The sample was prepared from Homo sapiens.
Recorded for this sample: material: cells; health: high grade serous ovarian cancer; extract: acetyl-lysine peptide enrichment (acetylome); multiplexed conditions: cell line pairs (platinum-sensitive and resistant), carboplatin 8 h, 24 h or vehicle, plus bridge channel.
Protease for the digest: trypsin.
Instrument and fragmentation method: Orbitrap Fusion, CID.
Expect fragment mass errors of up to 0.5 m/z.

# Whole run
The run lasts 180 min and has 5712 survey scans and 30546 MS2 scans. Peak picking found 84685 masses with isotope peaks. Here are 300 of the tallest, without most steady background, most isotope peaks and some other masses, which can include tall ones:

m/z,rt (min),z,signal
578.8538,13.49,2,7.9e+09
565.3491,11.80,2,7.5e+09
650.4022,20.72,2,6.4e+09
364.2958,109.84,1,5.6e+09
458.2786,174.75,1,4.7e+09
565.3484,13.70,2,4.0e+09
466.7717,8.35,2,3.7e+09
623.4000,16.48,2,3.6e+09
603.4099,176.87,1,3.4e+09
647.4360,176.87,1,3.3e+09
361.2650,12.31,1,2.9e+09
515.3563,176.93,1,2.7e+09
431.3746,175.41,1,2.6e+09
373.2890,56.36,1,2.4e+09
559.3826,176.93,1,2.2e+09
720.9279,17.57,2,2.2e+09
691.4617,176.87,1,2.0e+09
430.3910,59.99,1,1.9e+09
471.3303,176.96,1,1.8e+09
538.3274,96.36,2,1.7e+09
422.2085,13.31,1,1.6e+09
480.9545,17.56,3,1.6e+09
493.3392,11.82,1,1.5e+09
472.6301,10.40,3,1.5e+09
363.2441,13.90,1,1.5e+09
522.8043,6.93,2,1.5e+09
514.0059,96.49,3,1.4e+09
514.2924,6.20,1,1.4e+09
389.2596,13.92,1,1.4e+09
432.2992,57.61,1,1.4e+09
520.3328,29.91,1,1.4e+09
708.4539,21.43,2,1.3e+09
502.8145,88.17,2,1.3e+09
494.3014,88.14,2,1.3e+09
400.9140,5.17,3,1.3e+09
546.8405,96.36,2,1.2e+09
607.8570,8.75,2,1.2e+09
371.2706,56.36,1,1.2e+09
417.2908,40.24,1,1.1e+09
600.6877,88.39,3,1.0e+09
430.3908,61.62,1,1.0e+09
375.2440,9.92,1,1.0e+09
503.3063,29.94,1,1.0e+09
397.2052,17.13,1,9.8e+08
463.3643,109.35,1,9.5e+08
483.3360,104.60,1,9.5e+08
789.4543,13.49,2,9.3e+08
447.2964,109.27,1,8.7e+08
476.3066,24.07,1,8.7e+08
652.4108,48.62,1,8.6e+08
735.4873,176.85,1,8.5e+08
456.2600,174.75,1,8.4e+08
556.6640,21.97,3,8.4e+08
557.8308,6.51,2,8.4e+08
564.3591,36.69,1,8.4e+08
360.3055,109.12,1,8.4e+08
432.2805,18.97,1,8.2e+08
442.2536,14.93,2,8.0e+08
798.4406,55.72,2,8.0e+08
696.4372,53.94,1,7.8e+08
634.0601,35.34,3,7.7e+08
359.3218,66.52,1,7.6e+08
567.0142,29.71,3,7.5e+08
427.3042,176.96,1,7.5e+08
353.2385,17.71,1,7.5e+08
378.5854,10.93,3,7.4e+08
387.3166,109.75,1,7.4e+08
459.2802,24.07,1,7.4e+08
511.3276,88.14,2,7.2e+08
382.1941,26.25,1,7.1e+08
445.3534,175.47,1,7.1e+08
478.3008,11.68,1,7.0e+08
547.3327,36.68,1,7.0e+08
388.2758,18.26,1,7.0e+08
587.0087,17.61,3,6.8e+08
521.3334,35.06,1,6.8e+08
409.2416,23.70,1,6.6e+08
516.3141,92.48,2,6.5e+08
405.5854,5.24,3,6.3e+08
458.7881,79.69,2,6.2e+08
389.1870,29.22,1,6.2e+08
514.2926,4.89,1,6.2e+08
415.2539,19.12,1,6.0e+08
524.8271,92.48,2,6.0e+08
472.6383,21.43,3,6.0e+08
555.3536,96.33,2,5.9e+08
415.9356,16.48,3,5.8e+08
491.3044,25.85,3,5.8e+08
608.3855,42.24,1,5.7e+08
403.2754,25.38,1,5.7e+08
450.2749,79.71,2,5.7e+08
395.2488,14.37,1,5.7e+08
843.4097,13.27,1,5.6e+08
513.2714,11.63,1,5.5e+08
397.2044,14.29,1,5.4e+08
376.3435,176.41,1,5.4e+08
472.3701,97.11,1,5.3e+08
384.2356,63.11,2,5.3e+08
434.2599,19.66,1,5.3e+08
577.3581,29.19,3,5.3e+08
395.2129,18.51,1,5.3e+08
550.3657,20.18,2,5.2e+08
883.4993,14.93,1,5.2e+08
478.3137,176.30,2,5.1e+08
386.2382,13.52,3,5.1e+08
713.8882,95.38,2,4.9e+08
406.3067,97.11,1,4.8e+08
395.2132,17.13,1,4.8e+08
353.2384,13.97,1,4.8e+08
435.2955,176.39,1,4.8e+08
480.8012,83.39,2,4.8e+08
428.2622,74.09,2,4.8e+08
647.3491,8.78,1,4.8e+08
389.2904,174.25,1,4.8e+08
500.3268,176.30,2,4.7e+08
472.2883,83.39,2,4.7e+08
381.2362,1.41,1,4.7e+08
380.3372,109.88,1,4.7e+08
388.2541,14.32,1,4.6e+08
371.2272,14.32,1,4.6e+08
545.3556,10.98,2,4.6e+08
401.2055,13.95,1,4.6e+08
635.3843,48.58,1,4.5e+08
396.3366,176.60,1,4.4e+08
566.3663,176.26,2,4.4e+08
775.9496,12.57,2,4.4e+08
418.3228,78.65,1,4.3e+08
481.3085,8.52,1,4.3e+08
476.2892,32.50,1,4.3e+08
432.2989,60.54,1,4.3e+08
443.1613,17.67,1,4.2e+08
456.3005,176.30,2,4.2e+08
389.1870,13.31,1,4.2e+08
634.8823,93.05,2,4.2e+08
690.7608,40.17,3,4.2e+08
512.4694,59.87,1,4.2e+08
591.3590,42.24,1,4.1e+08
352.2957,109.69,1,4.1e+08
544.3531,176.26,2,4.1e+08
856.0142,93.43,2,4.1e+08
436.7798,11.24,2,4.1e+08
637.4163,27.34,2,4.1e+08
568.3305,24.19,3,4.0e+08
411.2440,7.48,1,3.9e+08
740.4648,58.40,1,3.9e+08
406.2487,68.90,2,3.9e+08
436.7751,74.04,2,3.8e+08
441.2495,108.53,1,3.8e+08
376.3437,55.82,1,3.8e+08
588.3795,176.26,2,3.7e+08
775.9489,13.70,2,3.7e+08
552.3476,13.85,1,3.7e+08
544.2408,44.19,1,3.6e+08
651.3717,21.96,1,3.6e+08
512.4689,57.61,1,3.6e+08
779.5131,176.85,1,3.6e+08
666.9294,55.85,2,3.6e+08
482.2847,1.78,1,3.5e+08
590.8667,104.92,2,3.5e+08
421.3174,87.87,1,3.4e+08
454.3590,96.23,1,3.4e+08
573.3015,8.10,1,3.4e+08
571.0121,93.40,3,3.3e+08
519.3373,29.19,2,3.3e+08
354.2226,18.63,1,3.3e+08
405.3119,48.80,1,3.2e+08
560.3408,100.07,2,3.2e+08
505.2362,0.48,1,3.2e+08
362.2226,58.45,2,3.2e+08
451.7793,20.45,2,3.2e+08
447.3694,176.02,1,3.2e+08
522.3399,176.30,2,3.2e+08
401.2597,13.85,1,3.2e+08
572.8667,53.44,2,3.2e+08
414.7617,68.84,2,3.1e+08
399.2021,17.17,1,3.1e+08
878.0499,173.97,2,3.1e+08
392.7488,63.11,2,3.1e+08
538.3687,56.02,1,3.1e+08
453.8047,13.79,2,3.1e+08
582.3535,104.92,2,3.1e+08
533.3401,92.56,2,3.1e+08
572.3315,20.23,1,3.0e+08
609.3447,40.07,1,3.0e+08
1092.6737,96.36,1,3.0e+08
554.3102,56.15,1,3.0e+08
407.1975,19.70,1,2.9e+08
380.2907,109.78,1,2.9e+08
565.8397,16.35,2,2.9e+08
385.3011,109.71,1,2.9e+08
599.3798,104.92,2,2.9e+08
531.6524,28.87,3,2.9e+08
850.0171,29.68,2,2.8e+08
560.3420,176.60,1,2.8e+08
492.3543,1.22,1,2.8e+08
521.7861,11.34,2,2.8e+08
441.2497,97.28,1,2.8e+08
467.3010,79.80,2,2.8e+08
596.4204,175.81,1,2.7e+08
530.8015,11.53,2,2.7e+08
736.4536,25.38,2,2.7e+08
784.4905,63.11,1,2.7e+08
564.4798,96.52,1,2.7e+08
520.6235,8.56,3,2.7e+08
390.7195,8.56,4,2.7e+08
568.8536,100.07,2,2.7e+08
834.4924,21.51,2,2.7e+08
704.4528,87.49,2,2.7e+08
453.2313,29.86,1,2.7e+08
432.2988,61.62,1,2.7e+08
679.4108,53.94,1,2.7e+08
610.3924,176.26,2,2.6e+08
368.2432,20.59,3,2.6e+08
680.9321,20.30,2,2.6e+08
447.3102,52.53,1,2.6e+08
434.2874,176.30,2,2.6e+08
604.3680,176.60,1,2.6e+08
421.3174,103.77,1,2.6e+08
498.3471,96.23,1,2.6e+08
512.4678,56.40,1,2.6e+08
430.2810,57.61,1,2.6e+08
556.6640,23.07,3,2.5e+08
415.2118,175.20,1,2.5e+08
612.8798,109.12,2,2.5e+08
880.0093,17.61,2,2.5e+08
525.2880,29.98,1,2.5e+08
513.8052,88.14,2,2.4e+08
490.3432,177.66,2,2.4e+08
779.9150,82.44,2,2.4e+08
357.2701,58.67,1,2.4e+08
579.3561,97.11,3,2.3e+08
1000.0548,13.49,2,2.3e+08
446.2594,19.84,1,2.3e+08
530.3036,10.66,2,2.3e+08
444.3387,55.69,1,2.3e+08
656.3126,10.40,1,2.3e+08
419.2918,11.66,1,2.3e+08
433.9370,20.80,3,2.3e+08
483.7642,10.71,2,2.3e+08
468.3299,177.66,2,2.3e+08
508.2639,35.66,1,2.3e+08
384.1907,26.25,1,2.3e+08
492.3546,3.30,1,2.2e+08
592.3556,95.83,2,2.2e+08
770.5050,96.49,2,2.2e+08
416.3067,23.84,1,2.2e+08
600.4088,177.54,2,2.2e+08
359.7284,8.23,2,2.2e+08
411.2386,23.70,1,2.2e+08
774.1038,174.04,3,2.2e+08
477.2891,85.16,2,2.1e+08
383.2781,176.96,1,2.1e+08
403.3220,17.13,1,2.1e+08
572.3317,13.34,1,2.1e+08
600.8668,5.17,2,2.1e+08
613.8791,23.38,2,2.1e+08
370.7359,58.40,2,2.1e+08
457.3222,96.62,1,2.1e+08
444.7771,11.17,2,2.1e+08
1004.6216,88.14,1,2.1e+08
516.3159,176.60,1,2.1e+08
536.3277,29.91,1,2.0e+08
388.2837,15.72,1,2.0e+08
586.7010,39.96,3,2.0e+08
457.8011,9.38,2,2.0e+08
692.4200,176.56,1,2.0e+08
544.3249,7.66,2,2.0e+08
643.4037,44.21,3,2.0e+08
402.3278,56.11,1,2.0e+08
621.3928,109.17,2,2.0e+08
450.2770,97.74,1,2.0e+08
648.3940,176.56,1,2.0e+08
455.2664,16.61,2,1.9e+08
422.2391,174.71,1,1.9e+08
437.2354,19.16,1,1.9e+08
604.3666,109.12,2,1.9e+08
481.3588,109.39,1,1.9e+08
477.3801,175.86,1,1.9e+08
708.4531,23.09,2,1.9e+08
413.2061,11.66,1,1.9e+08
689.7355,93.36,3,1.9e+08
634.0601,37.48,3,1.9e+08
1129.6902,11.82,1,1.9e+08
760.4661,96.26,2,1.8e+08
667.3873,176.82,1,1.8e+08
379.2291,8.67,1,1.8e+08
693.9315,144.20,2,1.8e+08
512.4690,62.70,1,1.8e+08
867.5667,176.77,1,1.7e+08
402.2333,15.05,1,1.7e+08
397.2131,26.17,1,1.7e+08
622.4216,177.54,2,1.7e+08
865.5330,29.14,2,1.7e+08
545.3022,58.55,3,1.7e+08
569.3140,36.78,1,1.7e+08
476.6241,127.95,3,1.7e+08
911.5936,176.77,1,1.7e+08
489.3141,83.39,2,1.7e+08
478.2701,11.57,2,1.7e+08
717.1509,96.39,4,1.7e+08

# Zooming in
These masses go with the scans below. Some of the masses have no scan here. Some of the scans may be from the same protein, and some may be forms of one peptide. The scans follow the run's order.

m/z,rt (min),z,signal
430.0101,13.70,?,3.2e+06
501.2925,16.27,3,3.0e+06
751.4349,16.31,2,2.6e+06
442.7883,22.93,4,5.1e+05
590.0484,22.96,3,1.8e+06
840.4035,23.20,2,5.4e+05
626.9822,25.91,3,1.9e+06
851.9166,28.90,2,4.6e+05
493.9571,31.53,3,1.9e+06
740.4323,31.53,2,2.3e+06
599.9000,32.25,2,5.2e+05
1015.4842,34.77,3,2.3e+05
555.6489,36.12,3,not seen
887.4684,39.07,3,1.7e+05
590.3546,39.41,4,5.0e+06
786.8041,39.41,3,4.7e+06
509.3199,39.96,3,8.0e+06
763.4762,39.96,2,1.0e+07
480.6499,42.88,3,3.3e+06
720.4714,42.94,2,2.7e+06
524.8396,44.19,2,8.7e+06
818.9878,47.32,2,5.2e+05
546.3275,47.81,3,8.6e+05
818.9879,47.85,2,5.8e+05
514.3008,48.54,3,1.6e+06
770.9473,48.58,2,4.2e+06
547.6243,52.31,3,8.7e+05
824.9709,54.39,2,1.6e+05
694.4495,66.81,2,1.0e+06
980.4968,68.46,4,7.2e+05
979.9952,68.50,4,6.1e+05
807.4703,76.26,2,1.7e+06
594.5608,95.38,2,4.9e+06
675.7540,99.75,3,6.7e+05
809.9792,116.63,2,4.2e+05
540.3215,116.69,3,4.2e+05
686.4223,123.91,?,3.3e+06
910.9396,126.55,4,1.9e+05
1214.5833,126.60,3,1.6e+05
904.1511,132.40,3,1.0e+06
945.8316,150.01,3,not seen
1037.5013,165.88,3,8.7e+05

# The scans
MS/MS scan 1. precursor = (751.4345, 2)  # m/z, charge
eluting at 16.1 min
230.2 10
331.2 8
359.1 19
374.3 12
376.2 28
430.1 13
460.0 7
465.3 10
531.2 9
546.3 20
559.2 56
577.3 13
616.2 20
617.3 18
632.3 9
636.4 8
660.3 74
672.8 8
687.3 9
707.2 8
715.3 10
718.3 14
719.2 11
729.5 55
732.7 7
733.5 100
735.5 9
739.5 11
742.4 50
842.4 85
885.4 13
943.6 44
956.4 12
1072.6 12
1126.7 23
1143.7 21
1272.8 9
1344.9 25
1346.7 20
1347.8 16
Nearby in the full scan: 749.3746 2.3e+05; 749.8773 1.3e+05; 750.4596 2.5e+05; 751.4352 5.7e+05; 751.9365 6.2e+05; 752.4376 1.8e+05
Peak assignments:
y1: 376.2
y2: 546.3
y3: 617.3
y5: 842.4
y6: 943.6
y7: 1072.6
y8: 1143.7
b1: 359.1
b2: 430.1
b3: 559.2
b4: 660.3
b6: 885.4
b7: 956.4
a1: 331.2
a3: 531.2
a4: 632.3
prec-H2O++: 742.4
Possible peptides:
1. (tmt)-EAETPQAK(ac)K(tmt): very strong
From: Nucleolar and coiled-body phosphoprotein 1 (NOLC1, Q14978)

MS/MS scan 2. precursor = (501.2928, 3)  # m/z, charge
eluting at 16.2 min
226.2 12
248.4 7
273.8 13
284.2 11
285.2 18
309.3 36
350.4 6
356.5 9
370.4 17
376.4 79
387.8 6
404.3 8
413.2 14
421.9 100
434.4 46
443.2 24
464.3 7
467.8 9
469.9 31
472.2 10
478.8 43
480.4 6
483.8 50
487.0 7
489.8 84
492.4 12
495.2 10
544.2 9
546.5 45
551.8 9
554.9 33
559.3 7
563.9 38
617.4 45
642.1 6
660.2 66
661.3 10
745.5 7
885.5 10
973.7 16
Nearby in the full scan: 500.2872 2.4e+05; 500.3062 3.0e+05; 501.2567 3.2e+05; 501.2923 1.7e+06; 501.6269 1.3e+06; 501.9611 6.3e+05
Same neutral mass as scan 1, in a different charge state and at about the same time. Recurring here: scan 1's b3, b4, b6, y1, y2 and y3.
Peak assignments:
y1: 376.4
y2: 546.5
y2++: 273.8
y3: 617.4
y4: 745.5
y5++: 421.9
y6++: 472.2
b3: 559.3
b4: 660.2
b6: 885.5
b6++: 443.2
b7++: 478.8
b8++: 563.9
b5-H2O++: 370.4
b6-H2O++: 434.4
b7-H2O++: 469.9
b8-H2O++: 554.9
b4 isotope: 661.3
Possible peptides:
1. (tmt)-EAETPQAK(ac)K(tmt): very strong
From: Nucleolar and coiled-body phosphoprotein 1 (NOLC1, Q14978)

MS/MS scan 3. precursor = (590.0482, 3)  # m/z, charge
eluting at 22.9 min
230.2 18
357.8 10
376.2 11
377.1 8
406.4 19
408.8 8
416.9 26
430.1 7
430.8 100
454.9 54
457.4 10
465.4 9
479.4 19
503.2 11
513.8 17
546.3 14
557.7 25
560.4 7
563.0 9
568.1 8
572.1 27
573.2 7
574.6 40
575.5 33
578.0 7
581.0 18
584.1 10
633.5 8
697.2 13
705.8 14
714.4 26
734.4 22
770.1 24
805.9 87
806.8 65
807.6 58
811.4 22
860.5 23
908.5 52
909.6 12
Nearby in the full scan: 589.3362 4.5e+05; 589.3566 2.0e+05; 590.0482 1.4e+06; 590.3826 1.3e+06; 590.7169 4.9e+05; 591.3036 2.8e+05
Peak assignments:
y1: 376.2
y2: 546.3
y4: 714.4
y4++: 357.8
y5: 811.4
y5++: 406.4
y6: 908.5
y6++: 454.9
y7++: 633.5
y9++: 734.4
b3: 503.2
b4: 860.5
b4++: 430.8
b5++: 479.4
b9++: 697.2
prec-H2O+++: 584.1
y6 isotope: 909.6
Possible peptides:
1. (tmt)-ATTK(tmt)PPPAK(ac)K(tmt): very strong
From: Nucleolar and coiled-body phosphoprotein 1 (NOLC1, Q14978)

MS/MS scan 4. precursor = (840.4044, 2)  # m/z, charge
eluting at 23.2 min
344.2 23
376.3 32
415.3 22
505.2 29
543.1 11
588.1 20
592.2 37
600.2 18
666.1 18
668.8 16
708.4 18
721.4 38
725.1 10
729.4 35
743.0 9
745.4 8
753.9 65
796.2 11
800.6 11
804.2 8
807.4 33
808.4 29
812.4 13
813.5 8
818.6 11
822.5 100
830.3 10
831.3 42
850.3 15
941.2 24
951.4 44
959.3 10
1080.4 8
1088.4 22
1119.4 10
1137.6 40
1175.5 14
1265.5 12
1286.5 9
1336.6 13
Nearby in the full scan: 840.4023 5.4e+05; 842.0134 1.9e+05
Peak assignments:
y1: 376.3
y2: 505.2
y3: 592.2
y4: 721.4
y5: 850.3
y6: 951.4
y7: 1080.4
y8: 1137.6
y9: 1265.5
y10: 1336.6
y10++: 668.8
y11++: 753.9
b2: 344.2
b3: 415.3
b4: 543.1
b5: 600.2
b6: 729.4
b7: 830.3
b8: 959.3
b9: 1088.4
b10: 1175.5
y8-H2O: 1119.4
b11-H2O: 1286.5
prec-H2O++: 831.3
Possible peptides:
1. (ac)-MK(ac)AQGETEESEK(tmt): very strong
From: Mediator of RNA polymerase II transcription subunit 1 (MED1, Q15648)

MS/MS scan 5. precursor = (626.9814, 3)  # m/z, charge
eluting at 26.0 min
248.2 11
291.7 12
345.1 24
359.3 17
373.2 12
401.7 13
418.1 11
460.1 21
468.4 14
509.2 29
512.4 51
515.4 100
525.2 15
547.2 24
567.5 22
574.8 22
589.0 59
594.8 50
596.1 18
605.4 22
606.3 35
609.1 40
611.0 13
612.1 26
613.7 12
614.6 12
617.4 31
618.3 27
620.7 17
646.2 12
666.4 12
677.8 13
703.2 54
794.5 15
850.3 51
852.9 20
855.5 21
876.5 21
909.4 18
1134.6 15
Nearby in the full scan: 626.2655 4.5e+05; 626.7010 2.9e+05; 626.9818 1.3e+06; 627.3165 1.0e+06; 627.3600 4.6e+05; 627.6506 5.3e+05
Peak assignments:
y3: 418.1
y4: 547.2
y5: 646.2
y6: 703.2
y7: 850.3
y10: 1134.6
y12++: 677.8
b3: 525.2
b4++: 291.7
b6++: 401.7
b8++: 515.4
b9++: 589.0
b10++: 617.4
b14++: 852.9
Possible peptides:
1. (tmt)-ASHGYGGK(ac)FGVEQDR: very strong
From: Src substrate cortactin (CTTN, Q14247)

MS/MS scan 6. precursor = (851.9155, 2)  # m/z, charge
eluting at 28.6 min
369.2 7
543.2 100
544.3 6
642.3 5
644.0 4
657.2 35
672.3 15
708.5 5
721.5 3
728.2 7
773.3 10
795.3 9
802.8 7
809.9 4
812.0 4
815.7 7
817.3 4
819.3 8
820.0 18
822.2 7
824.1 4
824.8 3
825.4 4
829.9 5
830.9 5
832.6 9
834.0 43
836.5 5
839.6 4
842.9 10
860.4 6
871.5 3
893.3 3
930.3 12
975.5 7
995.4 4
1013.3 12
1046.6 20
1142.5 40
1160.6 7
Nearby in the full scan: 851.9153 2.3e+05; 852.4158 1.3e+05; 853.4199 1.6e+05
Peak assignments:
y4: 543.2
y5: 672.3
y6: 773.3
y7: 860.4
y8: 975.5
y9: 1046.6
y13++: 708.5
y15++: 795.3
b7: 657.2
b8: 728.2
b10: 930.3
b12: 1160.6
b4-H2O: 369.2
b9-H2O: 825.4
b11-H2O: 1013.3
prec-H2O++: 842.9
y4 isotope: 544.3
Possible peptides:
1. (ac)-ASSVGNVADSTEPTK(ac)R: very strong
From: UDP-N-acetylglucosamine--peptide N-acetylglucosaminyltransferase 110 kDa subunit (OGT, O15294)

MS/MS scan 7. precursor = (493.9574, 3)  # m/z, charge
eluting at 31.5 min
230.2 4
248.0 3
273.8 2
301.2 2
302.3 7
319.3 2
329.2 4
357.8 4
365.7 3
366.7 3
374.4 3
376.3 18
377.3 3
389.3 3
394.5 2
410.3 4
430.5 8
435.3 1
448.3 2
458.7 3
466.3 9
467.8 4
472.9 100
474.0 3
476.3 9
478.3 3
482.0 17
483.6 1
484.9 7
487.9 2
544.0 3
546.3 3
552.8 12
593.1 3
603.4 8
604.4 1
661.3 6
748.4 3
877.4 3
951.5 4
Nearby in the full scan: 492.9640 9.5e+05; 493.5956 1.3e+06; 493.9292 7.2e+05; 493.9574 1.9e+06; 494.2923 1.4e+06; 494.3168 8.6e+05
Peak assignments:
y1: 376.3
y2: 546.3
y3: 603.4
y3++: 302.3
y4++: 366.7
y5++: 410.3
b2: 476.3
b4: 661.3
b5: 748.4
b6: 877.4
b7++: 467.8
b5-H2O++: 365.7
b6-H2O++: 430.5
b7-H2O++: 458.7
a2: 448.3
y3 isotope: 604.4
Possible peptides:
1. (tmt)-FVGQSEGK(ac)K(tmt): very strong
From: SAFB-like transcription modulator (SLTM, Q9NWH9)

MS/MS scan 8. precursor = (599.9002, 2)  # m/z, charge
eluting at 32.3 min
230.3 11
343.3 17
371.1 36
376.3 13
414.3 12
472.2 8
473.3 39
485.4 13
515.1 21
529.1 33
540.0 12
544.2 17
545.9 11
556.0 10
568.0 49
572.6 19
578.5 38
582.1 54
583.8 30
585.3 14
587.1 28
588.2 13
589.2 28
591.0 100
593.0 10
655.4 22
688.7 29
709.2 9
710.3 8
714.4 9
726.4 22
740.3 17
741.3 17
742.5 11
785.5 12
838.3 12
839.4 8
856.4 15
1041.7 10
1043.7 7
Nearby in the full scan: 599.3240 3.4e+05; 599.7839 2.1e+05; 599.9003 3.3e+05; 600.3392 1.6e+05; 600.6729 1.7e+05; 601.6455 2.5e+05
Peak assignments:
y1: 376.3
y2: 473.3
y3: 544.2
y4: 714.4
y5: 785.5
y6: 856.4
b1: 343.3
b2: 414.3
b3: 485.4
b4: 655.4
b5: 726.4
prec-H2O++: 591.0
Possible peptides:
1. (tmt)-LAAK(ac)APK(tmt): very strong
From: SWI/SNF-related matrix-associated actin-dependent regulator of chromatin subfamily A member 1 (SMARCA1, P28370)

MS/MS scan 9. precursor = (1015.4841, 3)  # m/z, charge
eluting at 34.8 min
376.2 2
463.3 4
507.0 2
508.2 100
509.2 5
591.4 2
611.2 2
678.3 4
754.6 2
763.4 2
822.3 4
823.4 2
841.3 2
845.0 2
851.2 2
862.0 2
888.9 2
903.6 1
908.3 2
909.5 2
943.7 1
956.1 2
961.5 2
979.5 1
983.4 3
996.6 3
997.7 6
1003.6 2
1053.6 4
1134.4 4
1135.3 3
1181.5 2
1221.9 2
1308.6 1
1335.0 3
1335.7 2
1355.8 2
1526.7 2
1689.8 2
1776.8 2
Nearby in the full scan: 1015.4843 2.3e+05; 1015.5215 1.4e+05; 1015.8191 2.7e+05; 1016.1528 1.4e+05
Peak assignments:
y2: 463.3
y3: 591.4
y6: 822.3
y7: 909.5
y9: 1053.6
b9: 1134.4
b11: 1308.6
b13: 1526.7
b14: 1689.8
b15: 1776.8
b15++: 888.9
b25++: 1335.0
y6 isotope: 823.4
b9 isotope: 1135.3
Possible peptides:
1. (tmt)-SEGSSSSK(ac)LSSSMYSSQGSSGSSQSK(tmt): very strong
From: Mediator of RNA polymerase II transcription subunit 1 (MED1, Q15648)

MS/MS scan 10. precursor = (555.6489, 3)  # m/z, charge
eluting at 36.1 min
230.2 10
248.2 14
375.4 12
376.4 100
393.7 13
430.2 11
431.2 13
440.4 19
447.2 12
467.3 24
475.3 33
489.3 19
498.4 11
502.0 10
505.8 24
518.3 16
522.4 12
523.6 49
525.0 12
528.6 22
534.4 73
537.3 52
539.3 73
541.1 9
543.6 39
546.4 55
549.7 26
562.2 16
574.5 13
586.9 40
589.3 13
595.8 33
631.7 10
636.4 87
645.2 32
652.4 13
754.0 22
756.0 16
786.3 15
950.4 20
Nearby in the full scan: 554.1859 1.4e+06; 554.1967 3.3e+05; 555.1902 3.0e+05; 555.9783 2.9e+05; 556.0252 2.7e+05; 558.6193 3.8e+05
Peak assignments:
y1: 376.4
y2: 475.3
y3: 562.2
y5++: 440.4
b5: 786.3
b5++: 393.7
b6++: 467.3
b8++: 595.8
b9++: 645.2
b8-H2O++: 586.9
b9-H2O++: 636.4
prec-H2O+++: 549.7
Possible peptides:
1. (tmt)-DQEALM(ox)K(ac)SVK(tmt): strong
From: Myb-binding protein 1A (MYBBP1A, Q9BQG0)

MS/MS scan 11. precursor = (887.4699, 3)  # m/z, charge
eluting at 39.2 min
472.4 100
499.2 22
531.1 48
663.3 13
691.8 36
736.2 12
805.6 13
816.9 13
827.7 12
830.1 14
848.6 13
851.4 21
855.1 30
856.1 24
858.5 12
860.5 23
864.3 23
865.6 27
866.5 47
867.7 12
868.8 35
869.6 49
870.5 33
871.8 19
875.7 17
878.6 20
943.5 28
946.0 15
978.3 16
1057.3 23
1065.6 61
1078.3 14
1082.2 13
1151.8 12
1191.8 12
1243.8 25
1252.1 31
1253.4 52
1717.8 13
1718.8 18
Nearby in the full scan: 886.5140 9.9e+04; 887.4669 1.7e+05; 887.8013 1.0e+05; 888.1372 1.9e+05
Peak assignments:
y4: 499.2
y6: 943.5
y6++: 472.4
y10++: 663.3
y19++: 1065.6
y21++: 1151.8
b3: 531.1
b9: 1078.3
b16: 1717.8
b21++: 1243.8
b14-H2O++: 736.2
y11++ or y18+++: 691.8
Possible peptides:
1. (tmt)-EGN(deam)GTSNSTLSGPGLDSK(tmt)PGK(ac)R: weak
From: Mediator of RNA polymerase II transcription subunit 1 (MED1, Q15648), if the peptide is right

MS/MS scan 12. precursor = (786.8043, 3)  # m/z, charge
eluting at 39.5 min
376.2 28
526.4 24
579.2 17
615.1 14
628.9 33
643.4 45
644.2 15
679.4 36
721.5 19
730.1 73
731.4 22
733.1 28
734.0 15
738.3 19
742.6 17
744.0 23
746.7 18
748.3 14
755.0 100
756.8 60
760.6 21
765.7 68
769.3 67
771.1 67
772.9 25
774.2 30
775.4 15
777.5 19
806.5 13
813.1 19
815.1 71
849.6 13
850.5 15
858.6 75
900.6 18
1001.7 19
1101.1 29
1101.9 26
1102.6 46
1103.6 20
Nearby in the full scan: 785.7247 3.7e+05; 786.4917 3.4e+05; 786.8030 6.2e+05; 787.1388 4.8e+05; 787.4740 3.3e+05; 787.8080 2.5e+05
Peak assignments:
y1: 376.2
y4: 643.4
y6: 900.6
y7: 1001.7
y8: 1102.6
b9++: 679.4
b10++: 730.1
b11++: 815.1
b12++: 858.6
b12-H2O++: 849.6
b8++ or b14+++: 628.9
y4 isotope: 644.2
y8 isotope: 1103.6
Possible peptides:
1. (tmt)-NSSNK(tmt)PAVTTK(ac)SPAVK(tmt): strong
From: Nucleolar and coiled-body phosphoprotein 1 (NOLC1, Q14978)

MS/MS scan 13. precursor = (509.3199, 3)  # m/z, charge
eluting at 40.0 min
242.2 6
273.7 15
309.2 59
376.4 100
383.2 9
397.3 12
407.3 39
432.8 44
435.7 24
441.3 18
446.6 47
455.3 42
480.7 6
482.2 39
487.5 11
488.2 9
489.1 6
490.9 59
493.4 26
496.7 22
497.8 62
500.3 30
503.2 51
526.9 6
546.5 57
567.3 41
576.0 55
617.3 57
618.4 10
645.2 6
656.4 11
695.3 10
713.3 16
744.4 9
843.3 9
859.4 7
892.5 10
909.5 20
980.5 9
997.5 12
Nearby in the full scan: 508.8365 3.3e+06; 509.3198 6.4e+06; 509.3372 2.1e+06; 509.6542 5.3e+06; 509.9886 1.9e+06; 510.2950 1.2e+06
Peak assignments:
y1: 376.4
y2: 546.5
y2++: 273.7
y3: 617.3
y3++: 309.2
y5++: 407.3
y6++: 435.7
b4: 656.4
b5: 713.3
b7: 909.5
b7++: 455.3
b8: 980.5
b8++: 490.9
b9++: 576.0
b5-H2O: 695.3
prec-H2O+++: 503.2
y3 isotope: 618.4
Possible peptides:
1. (tmt)-LQANGPVAK(ac)K(tmt): very strong
From: Nucleolar and coiled-body phosphoprotein 1 (NOLC1, Q14978)

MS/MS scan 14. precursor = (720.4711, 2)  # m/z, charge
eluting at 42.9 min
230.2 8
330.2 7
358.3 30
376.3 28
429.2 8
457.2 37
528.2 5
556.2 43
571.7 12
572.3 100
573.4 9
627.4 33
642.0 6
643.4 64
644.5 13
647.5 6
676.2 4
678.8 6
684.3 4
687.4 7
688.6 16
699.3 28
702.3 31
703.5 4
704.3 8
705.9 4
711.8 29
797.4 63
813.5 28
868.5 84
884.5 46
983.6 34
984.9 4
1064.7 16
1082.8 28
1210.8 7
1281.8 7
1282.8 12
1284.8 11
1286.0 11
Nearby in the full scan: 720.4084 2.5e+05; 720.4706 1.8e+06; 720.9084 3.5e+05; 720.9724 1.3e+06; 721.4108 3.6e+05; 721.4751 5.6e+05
Peak assignments:
y1: 376.3
y3: 572.3
y4: 643.4
y5: 813.5
y6: 884.5
y7: 983.6
y8: 1082.8
b2: 457.2
b3: 556.2
b4: 627.4
b5: 797.4
b6: 868.5
b8: 1064.7
a1: 330.2
a2: 429.2
a3: 528.2
b1 or y1-H2O: 358.3
prec-H2O++: 711.8
y3 isotope: 573.4
y4 isotope: 644.5
Possible peptides:
1. (tmt)-QVVAK(ac)APVK(tmt): very strong
From: Nucleolar and coiled-body phosphoprotein 1 (NOLC1, Q14978)

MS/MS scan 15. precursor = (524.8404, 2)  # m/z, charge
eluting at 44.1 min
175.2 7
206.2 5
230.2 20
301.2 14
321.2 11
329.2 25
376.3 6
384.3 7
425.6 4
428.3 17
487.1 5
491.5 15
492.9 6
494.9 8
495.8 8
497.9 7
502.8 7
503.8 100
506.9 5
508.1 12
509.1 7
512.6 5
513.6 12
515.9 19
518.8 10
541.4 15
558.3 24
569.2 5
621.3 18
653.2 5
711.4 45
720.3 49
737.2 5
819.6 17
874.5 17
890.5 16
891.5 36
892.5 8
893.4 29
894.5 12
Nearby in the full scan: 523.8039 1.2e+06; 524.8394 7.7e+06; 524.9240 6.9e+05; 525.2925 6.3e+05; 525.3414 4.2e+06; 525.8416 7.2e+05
Peak assignments:
y1: 175.2
y4: 508.1
y5: 621.3
y6: 720.3
b1: 329.2
b2: 428.3
b3: 541.4
b5: 711.4
b6: 874.5
y2-NH3: 321.2
a1: 301.2
prec-H2O++: 515.9
Possible peptides:
1. (tmt)-VVILGYR: very strong
From: GTPase RhebL1 (RHEBL1, Q8TAI7)

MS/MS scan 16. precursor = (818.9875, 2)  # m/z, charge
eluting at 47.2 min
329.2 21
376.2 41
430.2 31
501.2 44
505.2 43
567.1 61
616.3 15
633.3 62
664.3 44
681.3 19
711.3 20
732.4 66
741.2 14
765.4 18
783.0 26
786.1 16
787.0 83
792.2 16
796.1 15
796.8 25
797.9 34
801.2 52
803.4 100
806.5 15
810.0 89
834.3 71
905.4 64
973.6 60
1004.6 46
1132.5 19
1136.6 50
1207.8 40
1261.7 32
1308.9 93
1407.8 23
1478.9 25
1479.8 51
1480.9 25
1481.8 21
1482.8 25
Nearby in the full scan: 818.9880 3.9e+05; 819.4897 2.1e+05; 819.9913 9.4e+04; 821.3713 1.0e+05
Peak assignments:
y1: 376.2
y2: 505.2
y3: 633.3
y4: 732.4
y5: 803.4
y6: 973.6
y7: 1136.6
y8: 1207.8
b1: 329.2
b2: 430.2
b3: 501.2
b4: 664.3
b5: 834.3
b6: 905.4
b7: 1004.6
b8: 1132.5
b9: 1261.7
y3-NH3: 616.3
a5: 806.5
prec-H2O++: 810.0
Possible peptides:
1. (tmt)-VTAYK(ac)AVQEK(tmt): very strong
From: Thyroid hormone receptor-associated protein 3 (THRAP3, Q9Y2W1)

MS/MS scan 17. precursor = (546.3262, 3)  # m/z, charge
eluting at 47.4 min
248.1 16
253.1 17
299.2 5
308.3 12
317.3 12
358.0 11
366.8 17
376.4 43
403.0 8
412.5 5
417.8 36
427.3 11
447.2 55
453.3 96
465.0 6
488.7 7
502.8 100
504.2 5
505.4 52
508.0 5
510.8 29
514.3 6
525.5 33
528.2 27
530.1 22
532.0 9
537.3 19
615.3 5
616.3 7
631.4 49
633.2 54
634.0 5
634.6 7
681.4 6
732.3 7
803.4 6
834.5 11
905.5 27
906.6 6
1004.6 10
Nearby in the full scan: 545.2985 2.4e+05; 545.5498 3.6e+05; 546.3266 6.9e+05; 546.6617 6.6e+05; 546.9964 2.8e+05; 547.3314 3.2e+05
Same neutral mass as scan 16, at another charge and at about the same time. The peaks in common include scan 16's b5, b6, b7, y1, y2, y3, y4 and y5.
Peak assignments:
y1: 376.4
y2: 505.4
y2++: 253.1
y3: 633.2
y3++: 317.3
y4: 732.3
y4++: 366.8
y5: 803.4
b5: 834.5
b5++: 417.8
b6: 905.5
b6++: 453.3
b7: 1004.6
b7++: 502.8
b9++: 631.4
y3-H2O: 615.3
y3-NH3: 616.3
b6 isotope: 906.6
Possible peptides:
1. (tmt)-VTAYK(ac)AVQEK(tmt): strong
From: Thyroid hormone receptor-associated protein 3 (THRAP3, Q9Y2W1)

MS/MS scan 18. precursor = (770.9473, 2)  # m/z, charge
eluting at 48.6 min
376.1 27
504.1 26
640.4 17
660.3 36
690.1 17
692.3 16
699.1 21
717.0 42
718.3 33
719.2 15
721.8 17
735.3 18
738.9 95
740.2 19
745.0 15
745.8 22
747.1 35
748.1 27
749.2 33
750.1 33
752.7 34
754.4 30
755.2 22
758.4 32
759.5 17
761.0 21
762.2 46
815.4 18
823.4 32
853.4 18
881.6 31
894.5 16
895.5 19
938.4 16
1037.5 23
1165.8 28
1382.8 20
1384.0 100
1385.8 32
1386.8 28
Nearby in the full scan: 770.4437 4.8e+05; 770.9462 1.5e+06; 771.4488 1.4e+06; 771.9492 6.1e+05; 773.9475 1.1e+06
Peak assignments:
y1: 376.1
y2: 504.1
y4: 660.3
y5: 823.4
b6: 881.6
b7: 938.4
b8: 1037.5
b9: 1165.8
prec-H2O++: 762.2
Possible peptides:
1. (tmt)-GFGGK(ac)YGVQK(tmt): very strong
From: Src substrate cortactin (CTTN, Q14247)

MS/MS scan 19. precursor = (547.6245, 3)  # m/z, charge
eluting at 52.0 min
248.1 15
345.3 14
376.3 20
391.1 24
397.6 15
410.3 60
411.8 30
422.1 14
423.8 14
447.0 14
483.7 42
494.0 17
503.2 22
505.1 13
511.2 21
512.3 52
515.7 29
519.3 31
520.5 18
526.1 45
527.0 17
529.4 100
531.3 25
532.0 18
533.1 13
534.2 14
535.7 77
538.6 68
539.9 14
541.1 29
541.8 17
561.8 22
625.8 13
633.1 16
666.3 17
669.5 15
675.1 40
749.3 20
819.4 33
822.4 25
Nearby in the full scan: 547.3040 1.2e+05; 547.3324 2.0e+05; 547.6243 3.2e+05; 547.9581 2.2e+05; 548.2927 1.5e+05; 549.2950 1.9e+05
Peak assignments:
y3: 391.1
y4: 519.3
y6: 675.1
y7: 822.4
y7++: 411.8
b6: 819.4
b6++: 410.3
b7++: 483.7
b8++: 512.3
b9++: 561.8
b10++: 625.8
b11++: 669.5
prec-H2O+++: 541.8
Possible peptides:
1. (tmt)-TGFGGK(ac)FGVQSER: very strong
From: Src substrate cortactin (CTTN, Q14247)

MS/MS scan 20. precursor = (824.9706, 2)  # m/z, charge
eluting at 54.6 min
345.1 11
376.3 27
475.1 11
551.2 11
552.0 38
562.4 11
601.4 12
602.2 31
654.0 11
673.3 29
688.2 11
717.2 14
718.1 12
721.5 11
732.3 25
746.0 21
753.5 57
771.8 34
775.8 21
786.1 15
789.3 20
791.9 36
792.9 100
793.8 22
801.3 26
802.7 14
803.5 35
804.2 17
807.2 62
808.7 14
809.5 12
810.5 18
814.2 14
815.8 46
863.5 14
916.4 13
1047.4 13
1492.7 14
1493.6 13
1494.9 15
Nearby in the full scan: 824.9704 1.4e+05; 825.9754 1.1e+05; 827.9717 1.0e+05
Relative to scan 10, the neutral mass is about 16.00 Da lighter. Shared peaks include that scan's b5, y1, y2 and y3.
Peak assignments:
y1: 376.3
y2: 475.1
y3: 562.4
y4: 732.3
y5: 863.5
y7: 1047.4
b1: 345.1
b3: 602.2
b4: 673.3
b5: 786.1
prec-H2O++: 815.8
Possible peptides:
1. (tmt)-DQEALMK(ac)SVK(tmt): very strong
From: Myb-binding protein 1A (MYBBP1A, Q9BQG0)

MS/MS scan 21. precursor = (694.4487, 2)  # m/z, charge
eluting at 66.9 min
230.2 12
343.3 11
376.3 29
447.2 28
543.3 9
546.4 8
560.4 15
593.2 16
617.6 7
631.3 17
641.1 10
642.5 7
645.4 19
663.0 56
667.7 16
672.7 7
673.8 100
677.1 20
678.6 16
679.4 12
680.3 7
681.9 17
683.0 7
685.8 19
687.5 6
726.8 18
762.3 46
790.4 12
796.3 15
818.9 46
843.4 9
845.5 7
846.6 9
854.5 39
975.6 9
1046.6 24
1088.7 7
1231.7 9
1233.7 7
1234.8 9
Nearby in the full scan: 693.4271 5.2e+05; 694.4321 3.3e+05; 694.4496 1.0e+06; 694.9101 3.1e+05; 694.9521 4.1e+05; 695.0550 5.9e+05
Peak assignments:
y1: 376.3
y2: 546.4
y3: 645.4
y5: 845.5
b3: 543.3
prec-H2O++: 685.8
Possible peptides:
1. (tmt)-AIESLVK(ac)K(tmt): strong
From: Mothers against decapentaplegic homolog 4 (SMAD4, Q13485)

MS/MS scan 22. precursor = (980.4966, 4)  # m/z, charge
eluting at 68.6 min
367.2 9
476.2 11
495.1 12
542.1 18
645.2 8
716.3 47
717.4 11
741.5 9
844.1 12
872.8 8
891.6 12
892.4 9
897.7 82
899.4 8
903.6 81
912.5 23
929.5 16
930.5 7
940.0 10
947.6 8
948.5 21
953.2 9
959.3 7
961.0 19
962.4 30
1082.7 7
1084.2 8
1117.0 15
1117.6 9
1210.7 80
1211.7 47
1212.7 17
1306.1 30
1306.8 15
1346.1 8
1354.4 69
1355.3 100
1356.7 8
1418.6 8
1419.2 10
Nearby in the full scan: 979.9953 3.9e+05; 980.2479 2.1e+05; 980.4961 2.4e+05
Peak assignments:
y7: 948.5
y13++: 741.5
y21++: 1117.0
y25++: 1306.1
y26++: 1354.4
y27++: 1418.6
b4: 645.2
b5: 716.3
b7: 912.5
b8: 1082.7
b8++: 542.1
b9: 1210.7
b15++: 892.4
b5 isotope: 717.4
b9 isotope: 1211.7
Possible peptides:
1. (tmt)-ISQSAPVK(ac)QPPPLAPQSPQGGVMGGSNSNQQQQM(ox)R with an M+2 precursor: weak
2. (tmt)-ISQSAPVK(ac)QPPPLAPQSPQGGVMGGSN(deam)SNQQQQM(ox)R with an M+1 precursor: very weak
3. (tmt)-ISQSAPVK(ac)QPPPLAPQSPQ(deam)GGVMGGSNSNQQQQM(ox)R with an M+1 precursor: very weak
4. (tmt)-ISQSAPVK(ac)QPPPLAPQSPQGGVM(ox)GGSNSNQQQQMR with an M+2 precursor: very weak
From: Transcriptional coactivator YAP1 (YAP1, P46937), if the peptide is right

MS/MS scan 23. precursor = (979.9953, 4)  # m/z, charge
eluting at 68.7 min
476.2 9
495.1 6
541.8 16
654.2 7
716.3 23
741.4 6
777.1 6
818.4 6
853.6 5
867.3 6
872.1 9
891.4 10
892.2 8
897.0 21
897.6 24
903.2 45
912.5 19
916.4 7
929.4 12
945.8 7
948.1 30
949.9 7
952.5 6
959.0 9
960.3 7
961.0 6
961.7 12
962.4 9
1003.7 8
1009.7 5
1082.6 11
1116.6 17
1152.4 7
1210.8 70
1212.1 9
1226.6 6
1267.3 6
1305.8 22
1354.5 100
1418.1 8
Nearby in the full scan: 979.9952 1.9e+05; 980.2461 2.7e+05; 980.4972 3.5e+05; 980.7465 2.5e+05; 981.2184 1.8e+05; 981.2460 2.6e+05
Peak assignments:
y6: 818.4
y13++: 741.4
y18++: 960.3
y21++: 1116.6
y25++: 1305.8
y26++: 1354.5
y27++: 1418.1
b5: 716.3
b7: 912.5
b8: 1082.6
b8++: 541.8
b9: 1210.8
Possible peptides:
1. (tmt)-ISQSAPVK(ac)QPPPLAPQSPQGGVM(ox)GGSNSNQQQQMR: moderate
2. (tmt)-ISQSAPVK(ac)QPPPLAPQSPQGGVMGGSNSNQQQQM(ox)R: very weak
Too few site-determining ions to place the modification firmly.
From: Transcriptional coactivator YAP1 (YAP1, P46937)

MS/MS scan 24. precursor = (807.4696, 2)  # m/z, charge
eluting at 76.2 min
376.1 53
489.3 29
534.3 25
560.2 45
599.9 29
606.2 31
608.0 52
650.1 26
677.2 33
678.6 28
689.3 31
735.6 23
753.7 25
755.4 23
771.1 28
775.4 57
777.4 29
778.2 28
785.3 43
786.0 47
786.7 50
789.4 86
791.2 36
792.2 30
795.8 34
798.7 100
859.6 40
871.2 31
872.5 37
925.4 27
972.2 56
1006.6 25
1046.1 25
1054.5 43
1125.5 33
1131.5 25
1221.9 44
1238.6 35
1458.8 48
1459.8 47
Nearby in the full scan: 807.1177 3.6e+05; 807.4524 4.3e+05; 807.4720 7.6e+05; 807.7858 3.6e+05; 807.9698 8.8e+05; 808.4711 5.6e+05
Peak assignments:
y1: 376.1
y3: 560.2
y4: 689.3
y5: 859.6
y6: 1006.6
y8: 1221.9
b4: 755.4
b5: 925.4
b6: 1054.5
b7: 1125.5
b8: 1238.6
y2 or b2-H2O: 489.3
prec-H2O++: 798.7
Possible peptides:
1. (tmt)-YNTFK(ac)EALK(tmt): very strong
From: Carbonic anhydrase 3 (CA3, P07451)

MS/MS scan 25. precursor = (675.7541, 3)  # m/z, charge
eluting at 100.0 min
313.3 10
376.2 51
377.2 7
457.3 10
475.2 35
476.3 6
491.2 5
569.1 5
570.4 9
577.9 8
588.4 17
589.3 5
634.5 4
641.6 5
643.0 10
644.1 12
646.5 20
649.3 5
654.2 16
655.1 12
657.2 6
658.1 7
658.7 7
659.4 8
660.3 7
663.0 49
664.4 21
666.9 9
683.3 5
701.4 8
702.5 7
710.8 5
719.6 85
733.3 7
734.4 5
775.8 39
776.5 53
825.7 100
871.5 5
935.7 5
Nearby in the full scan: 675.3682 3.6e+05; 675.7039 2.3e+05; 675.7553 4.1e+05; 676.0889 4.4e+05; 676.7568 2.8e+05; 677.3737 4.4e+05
Peak assignments:
y1: 376.2
y2: 475.2
y3: 588.4
y4: 701.4
y5: 871.5
b4: 643.0
b9++: 577.9
b10++: 663.0
b11++: 719.6
b12++: 775.8
b13++: 825.7
y2-H2O: 457.3
y3-H2O: 570.4
b10-NH3++ or b10-H2O++: 654.2
y1 isotope: 377.2
y3 isotope: 589.3
Possible peptides:
1. (tmt)-QADVNLVNAK(ac)LLVK(tmt): very strong
From: D-3-phosphoglycerate dehydrogenase (PHGDH, O43175)

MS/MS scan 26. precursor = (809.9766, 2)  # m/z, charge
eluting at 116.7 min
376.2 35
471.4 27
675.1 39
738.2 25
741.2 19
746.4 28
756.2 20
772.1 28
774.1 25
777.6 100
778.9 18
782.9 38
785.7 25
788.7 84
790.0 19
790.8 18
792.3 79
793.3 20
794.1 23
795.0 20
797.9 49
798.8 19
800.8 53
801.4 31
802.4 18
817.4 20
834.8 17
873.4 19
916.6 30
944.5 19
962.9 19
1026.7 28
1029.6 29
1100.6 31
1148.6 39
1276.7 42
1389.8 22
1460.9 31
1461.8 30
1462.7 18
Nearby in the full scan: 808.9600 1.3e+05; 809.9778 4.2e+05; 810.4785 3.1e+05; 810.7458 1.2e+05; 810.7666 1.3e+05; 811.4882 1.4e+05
Peak assignments:
y9: 873.4
y10: 944.5
y12: 1148.6
y13: 1276.7
b2: 471.4
b4: 675.1
b5: 746.4
b6: 817.4
b7: 916.6
b8: 1029.6
b9: 1100.6
prec-H2O++: 800.8
Possible peptides:
1. (tmt)-LQGFAAVLAIGSSR: very strong
From: E3 ubiquitin-protein ligase UBR4 (UBR4, Q5T4S7)

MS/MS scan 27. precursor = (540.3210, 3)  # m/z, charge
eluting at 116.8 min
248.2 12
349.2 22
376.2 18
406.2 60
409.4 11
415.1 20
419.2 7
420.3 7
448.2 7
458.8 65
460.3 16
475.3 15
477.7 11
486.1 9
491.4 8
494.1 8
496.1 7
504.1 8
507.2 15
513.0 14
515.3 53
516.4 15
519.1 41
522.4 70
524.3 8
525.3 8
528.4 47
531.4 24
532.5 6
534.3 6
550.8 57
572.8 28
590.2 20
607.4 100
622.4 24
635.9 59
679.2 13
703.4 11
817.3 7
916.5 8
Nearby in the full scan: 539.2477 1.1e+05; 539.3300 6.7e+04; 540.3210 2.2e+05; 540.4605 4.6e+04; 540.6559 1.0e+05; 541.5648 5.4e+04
Peak assignments:
y3: 349.2
y4: 406.2
y5: 519.1
y6: 590.2
y7: 703.4
b3: 528.4
b6: 817.3
b6++: 409.4
b7: 916.5
b7++: 458.8
b8++: 515.3
b9++: 550.8
b10++: 607.4
b11++: 635.9
b12++: 679.2
prec-H2O+++: 534.3
Possible peptides:
1. (tmt)-LQGFAAVLAIGSSR: very strong
From: E3 ubiquitin-protein ligase UBR4 (UBR4, Q5T4S7)

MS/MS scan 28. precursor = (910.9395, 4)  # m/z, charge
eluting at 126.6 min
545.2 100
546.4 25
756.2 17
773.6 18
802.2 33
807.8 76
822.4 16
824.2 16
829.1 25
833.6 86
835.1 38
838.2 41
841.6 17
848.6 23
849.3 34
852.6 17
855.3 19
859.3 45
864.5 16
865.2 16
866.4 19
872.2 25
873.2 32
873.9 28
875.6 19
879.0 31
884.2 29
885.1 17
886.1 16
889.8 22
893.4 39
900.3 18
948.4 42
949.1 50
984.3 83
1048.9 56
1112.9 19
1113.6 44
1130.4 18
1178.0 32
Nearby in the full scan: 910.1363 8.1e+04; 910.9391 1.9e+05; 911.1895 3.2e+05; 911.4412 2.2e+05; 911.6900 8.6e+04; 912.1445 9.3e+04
Peak assignments:
y14++: 835.1
y17++: 948.4
y18++: 984.3
y19++: 1048.9
y20++: 1112.9
y21++: 1178.0
b3: 545.2
b11++: 773.6
y15-H2O++: 875.6
b3 isotope: 546.4
Possible peptides:
1. (tmt)-TTIPEEEEEEEEAAGVVVEEELFHQQGTPR: strong
From: Lamin-B1 (LMNB1, P20700)

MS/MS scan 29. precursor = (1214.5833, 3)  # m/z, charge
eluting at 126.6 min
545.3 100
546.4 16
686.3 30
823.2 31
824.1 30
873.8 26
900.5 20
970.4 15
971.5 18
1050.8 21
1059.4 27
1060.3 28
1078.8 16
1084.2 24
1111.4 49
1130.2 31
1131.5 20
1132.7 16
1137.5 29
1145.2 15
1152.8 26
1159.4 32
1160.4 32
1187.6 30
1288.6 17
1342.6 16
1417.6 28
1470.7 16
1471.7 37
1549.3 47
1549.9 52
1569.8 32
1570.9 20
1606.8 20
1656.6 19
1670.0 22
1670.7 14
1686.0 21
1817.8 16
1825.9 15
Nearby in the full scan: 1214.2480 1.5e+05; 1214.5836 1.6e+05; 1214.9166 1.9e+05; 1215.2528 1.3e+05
Peak assignments:
y6: 686.3
y8: 970.4
y12: 1470.7
y13: 1569.8
b3: 545.3
b6: 900.5
b3 isotope: 546.4
y13 isotope: 1570.9
Possible peptides:
1. (tmt)-TTIPEEEEEEEEAAGVVVEEELFHQQGTPR with an M+1 precursor: very weak
From: Lamin-B1 (LMNB1, P20700), if the peptide is right

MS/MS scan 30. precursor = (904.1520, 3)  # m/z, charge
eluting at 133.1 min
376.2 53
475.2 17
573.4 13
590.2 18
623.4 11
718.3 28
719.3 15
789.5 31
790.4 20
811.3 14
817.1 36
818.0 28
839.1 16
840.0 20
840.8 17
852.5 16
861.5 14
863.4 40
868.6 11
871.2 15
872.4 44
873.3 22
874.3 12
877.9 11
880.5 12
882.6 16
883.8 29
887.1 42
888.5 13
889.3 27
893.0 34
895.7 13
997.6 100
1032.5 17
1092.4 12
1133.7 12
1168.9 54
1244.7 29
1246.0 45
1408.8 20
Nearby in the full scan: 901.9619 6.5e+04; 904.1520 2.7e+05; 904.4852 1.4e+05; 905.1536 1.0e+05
Peak assignments:
y1: 376.2
y2: 475.2
y3: 590.2
y4: 718.3
b6: 872.4
b9: 1244.7
b13-H2O++: 888.5
b11++ or y5: 789.5
y12++ or b12++: 840.0
y7 or b7: 1032.5
y4 isotope: 719.3
b6 isotope: 873.3
Possible peptides:
1. (tmt)-VTDDLVC(cam)LVYK(ac)TDQAQDVK(tmt): very strong
From: Signal recognition particle 9 kDa protein (SRP9, P49458)

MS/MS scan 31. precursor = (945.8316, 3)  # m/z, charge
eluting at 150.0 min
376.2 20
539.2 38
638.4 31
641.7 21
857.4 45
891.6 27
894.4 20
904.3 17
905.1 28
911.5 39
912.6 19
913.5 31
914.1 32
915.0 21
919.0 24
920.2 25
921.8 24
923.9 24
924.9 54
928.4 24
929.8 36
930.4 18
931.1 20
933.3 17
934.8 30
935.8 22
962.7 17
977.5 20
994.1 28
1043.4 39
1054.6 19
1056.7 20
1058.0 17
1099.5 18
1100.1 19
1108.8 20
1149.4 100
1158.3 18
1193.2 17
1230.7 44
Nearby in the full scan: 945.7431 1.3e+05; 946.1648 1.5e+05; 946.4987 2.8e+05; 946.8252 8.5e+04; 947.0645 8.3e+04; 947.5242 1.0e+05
Peak assignments:
y1: 376.2
y2: 539.2
y3: 638.4
y5: 911.5
b9++: 641.7
b13++: 857.4
b14++: 913.5
b16++: 1043.4
b17++: 1099.5
b18++: 1149.4
b19++: 1230.7
y5-NH3: 894.4
y5 isotope: 912.6
Possible peptides:
1. (tmt)-HSDGNLC(cam)VK(ac)VTDDLVC(cam)LVYK(tmt): strong
From: Signal recognition particle 9 kDa protein (SRP9, P49458)

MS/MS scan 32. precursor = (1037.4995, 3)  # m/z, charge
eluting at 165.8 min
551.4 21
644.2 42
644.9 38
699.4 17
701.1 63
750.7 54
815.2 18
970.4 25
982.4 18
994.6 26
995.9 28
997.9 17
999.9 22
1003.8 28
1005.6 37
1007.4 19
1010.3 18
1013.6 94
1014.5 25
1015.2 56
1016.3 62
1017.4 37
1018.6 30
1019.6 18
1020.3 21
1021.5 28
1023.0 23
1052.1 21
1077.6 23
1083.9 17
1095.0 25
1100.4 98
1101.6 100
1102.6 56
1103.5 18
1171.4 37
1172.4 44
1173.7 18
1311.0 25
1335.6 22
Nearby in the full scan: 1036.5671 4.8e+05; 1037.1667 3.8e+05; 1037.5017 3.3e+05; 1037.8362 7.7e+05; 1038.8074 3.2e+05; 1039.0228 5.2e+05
Peak assignments:
y8: 1100.4
y9: 1171.4
b4: 699.4
b8: 1101.6
b11++: 750.7
b12++: 815.2
b7-H2O or b14++: 970.4
b8 isotope: 1102.6
Possible peptides:
1. (tmt)-EVIQSDSLWLVEFYAPWC(cam)GHC(cam)QR with an M+1 precursor: weak
From: Protein disulfide-isomerase A6 (PDIA6, Q15084), if the peptide is right

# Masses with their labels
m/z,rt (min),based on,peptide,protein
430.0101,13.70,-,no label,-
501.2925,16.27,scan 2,(tmt)-EAETPQAK(ac)K(tmt),NOLC1
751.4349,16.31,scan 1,(tmt)-EAETPQAK(ac)K(tmt),NOLC1
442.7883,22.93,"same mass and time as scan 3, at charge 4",(tmt)-ATTK(tmt)PPPAK(ac)K(tmt),NOLC1
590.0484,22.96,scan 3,(tmt)-ATTK(tmt)PPPAK(ac)K(tmt),NOLC1
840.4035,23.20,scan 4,(ac)-MK(ac)AQGETEESEK(tmt),MED1
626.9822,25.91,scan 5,(tmt)-ASHGYGGK(ac)FGVEQDR,CTTN
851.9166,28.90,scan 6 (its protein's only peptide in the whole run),(ac)-ASSVGNVADSTEPTK(ac)R,OGT (rests on one peptide)
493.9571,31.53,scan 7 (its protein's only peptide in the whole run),(tmt)-FVGQSEGK(ac)K(tmt),SLTM (rests on one peptide)
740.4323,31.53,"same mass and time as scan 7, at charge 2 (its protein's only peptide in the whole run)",(tmt)-FVGQSEGK(ac)K(tmt),SLTM (rests on one peptide)
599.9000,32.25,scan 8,(tmt)-LAAK(ac)APK(tmt),SMARCA1
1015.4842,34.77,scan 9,(tmt)-SEGSSSSK(ac)LSSSMYSSQGSSGSSQSK(tmt),MED1
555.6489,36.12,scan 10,(tmt)-DQEALM(ox)K(ac)SVK(tmt),MYBBP1A
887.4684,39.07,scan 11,(tmt)-EGN(deam)GTSNSTLSGPGLDSK(tmt)PGK(ac)R (only a guess),"MED1, if the peptide is right"
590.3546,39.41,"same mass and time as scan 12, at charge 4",(tmt)-NSSNK(tmt)PAVTTK(ac)SPAVK(tmt),NOLC1
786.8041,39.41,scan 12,(tmt)-NSSNK(tmt)PAVTTK(ac)SPAVK(tmt),NOLC1
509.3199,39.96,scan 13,(tmt)-LQANGPVAK(ac)K(tmt),NOLC1
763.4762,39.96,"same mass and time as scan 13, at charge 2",(tmt)-LQANGPVAK(ac)K(tmt),NOLC1
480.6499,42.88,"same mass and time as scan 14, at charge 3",(tmt)-QVVAK(ac)APVK(tmt),NOLC1
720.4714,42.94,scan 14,(tmt)-QVVAK(ac)APVK(tmt),NOLC1
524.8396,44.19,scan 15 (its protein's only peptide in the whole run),(tmt)-VVILGYR,RHEBL1 (rests on one peptide)
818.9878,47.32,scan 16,(tmt)-VTAYK(ac)AVQEK(tmt),THRAP3
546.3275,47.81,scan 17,(tmt)-VTAYK(ac)AVQEK(tmt),THRAP3
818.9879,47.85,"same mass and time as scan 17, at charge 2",(tmt)-VTAYK(ac)AVQEK(tmt),THRAP3
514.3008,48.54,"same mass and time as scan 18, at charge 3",(tmt)-GFGGK(ac)YGVQK(tmt),CTTN
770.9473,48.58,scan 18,(tmt)-GFGGK(ac)YGVQK(tmt),CTTN
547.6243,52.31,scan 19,(tmt)-TGFGGK(ac)FGVQSER,CTTN
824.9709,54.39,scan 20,(tmt)-DQEALMK(ac)SVK(tmt),MYBBP1A
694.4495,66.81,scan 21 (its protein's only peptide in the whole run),(tmt)-AIESLVK(ac)K(tmt),SMAD4 (rests on one peptide)
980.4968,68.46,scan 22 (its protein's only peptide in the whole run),(tmt)-ISQSAPVK(ac)QPPPLAPQSPQGGVMGGSNSNQQQQM(ox)R with an M+2 precursor (only a guess),"YAP1, if the peptide is right (rests on one peptide)"
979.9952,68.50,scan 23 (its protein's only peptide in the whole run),(tmt)-ISQSAPVK(ac)QPPPLAPQSPQGGVM(ox)GGSNSNQQQQMR (site uncertain),YAP1 (rests on one peptide)
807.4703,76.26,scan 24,(tmt)-YNTFK(ac)EALK(tmt),CA3
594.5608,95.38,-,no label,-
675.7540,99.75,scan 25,(tmt)-QADVNLVNAK(ac)LLVK(tmt),PHGDH
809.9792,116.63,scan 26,(tmt)-LQGFAAVLAIGSSR,UBR4
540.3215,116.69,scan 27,(tmt)-LQGFAAVLAIGSSR,UBR4
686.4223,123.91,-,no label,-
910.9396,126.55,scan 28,(tmt)-TTIPEEEEEEEEAAGVVVEEELFHQQGTPR,LMNB1
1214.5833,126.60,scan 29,(tmt)-TTIPEEEEEEEEAAGVVVEEELFHQQGTPR with an M+1 precursor (only a guess),"LMNB1, if the peptide is right"
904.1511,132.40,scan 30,(tmt)-VTDDLVC(cam)LVYK(ac)TDQAQDVK(tmt),SRP9
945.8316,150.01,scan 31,(tmt)-HSDGNLC(cam)VK(ac)VTDDLVC(cam)LVYK(tmt),SRP9
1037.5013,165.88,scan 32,(tmt)-EVIQSDSLWLVEFYAPWC(cam)GHC(cam)QR with an M+1 precursor (uncertain),"PDIA6, if the peptide is right"

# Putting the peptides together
- Scans 1, 2, 3, 12, 13 and 14: 5 peptides of Nucleolar and coiled-body phosphoprotein 1 (NOLC1, Q14978). These scans cover residues 68-77, 247-255, 348-357, 386-401 and 594-602 of its 699 residues.
- Scans 4 and 9: 2 peptides of Mediator of RNA polymerase II transcription subunit 1 (MED1, Q15648). These scans cover residues 1-12 and 1119-1144 of its 1581 residues. Scan 11 may belong here too.
- Scans 5, 18 and 19: 3 peptides of Src substrate cortactin (CTTN, Q14247). These scans cover residues 80-94, 267-279 and 305-314 of its 550 residues.
- Scans 30 and 31: 2 peptides of Signal recognition particle 9 kDa protein (SRP9, P49458). These scans cover residues 33-60 of its 86 residues.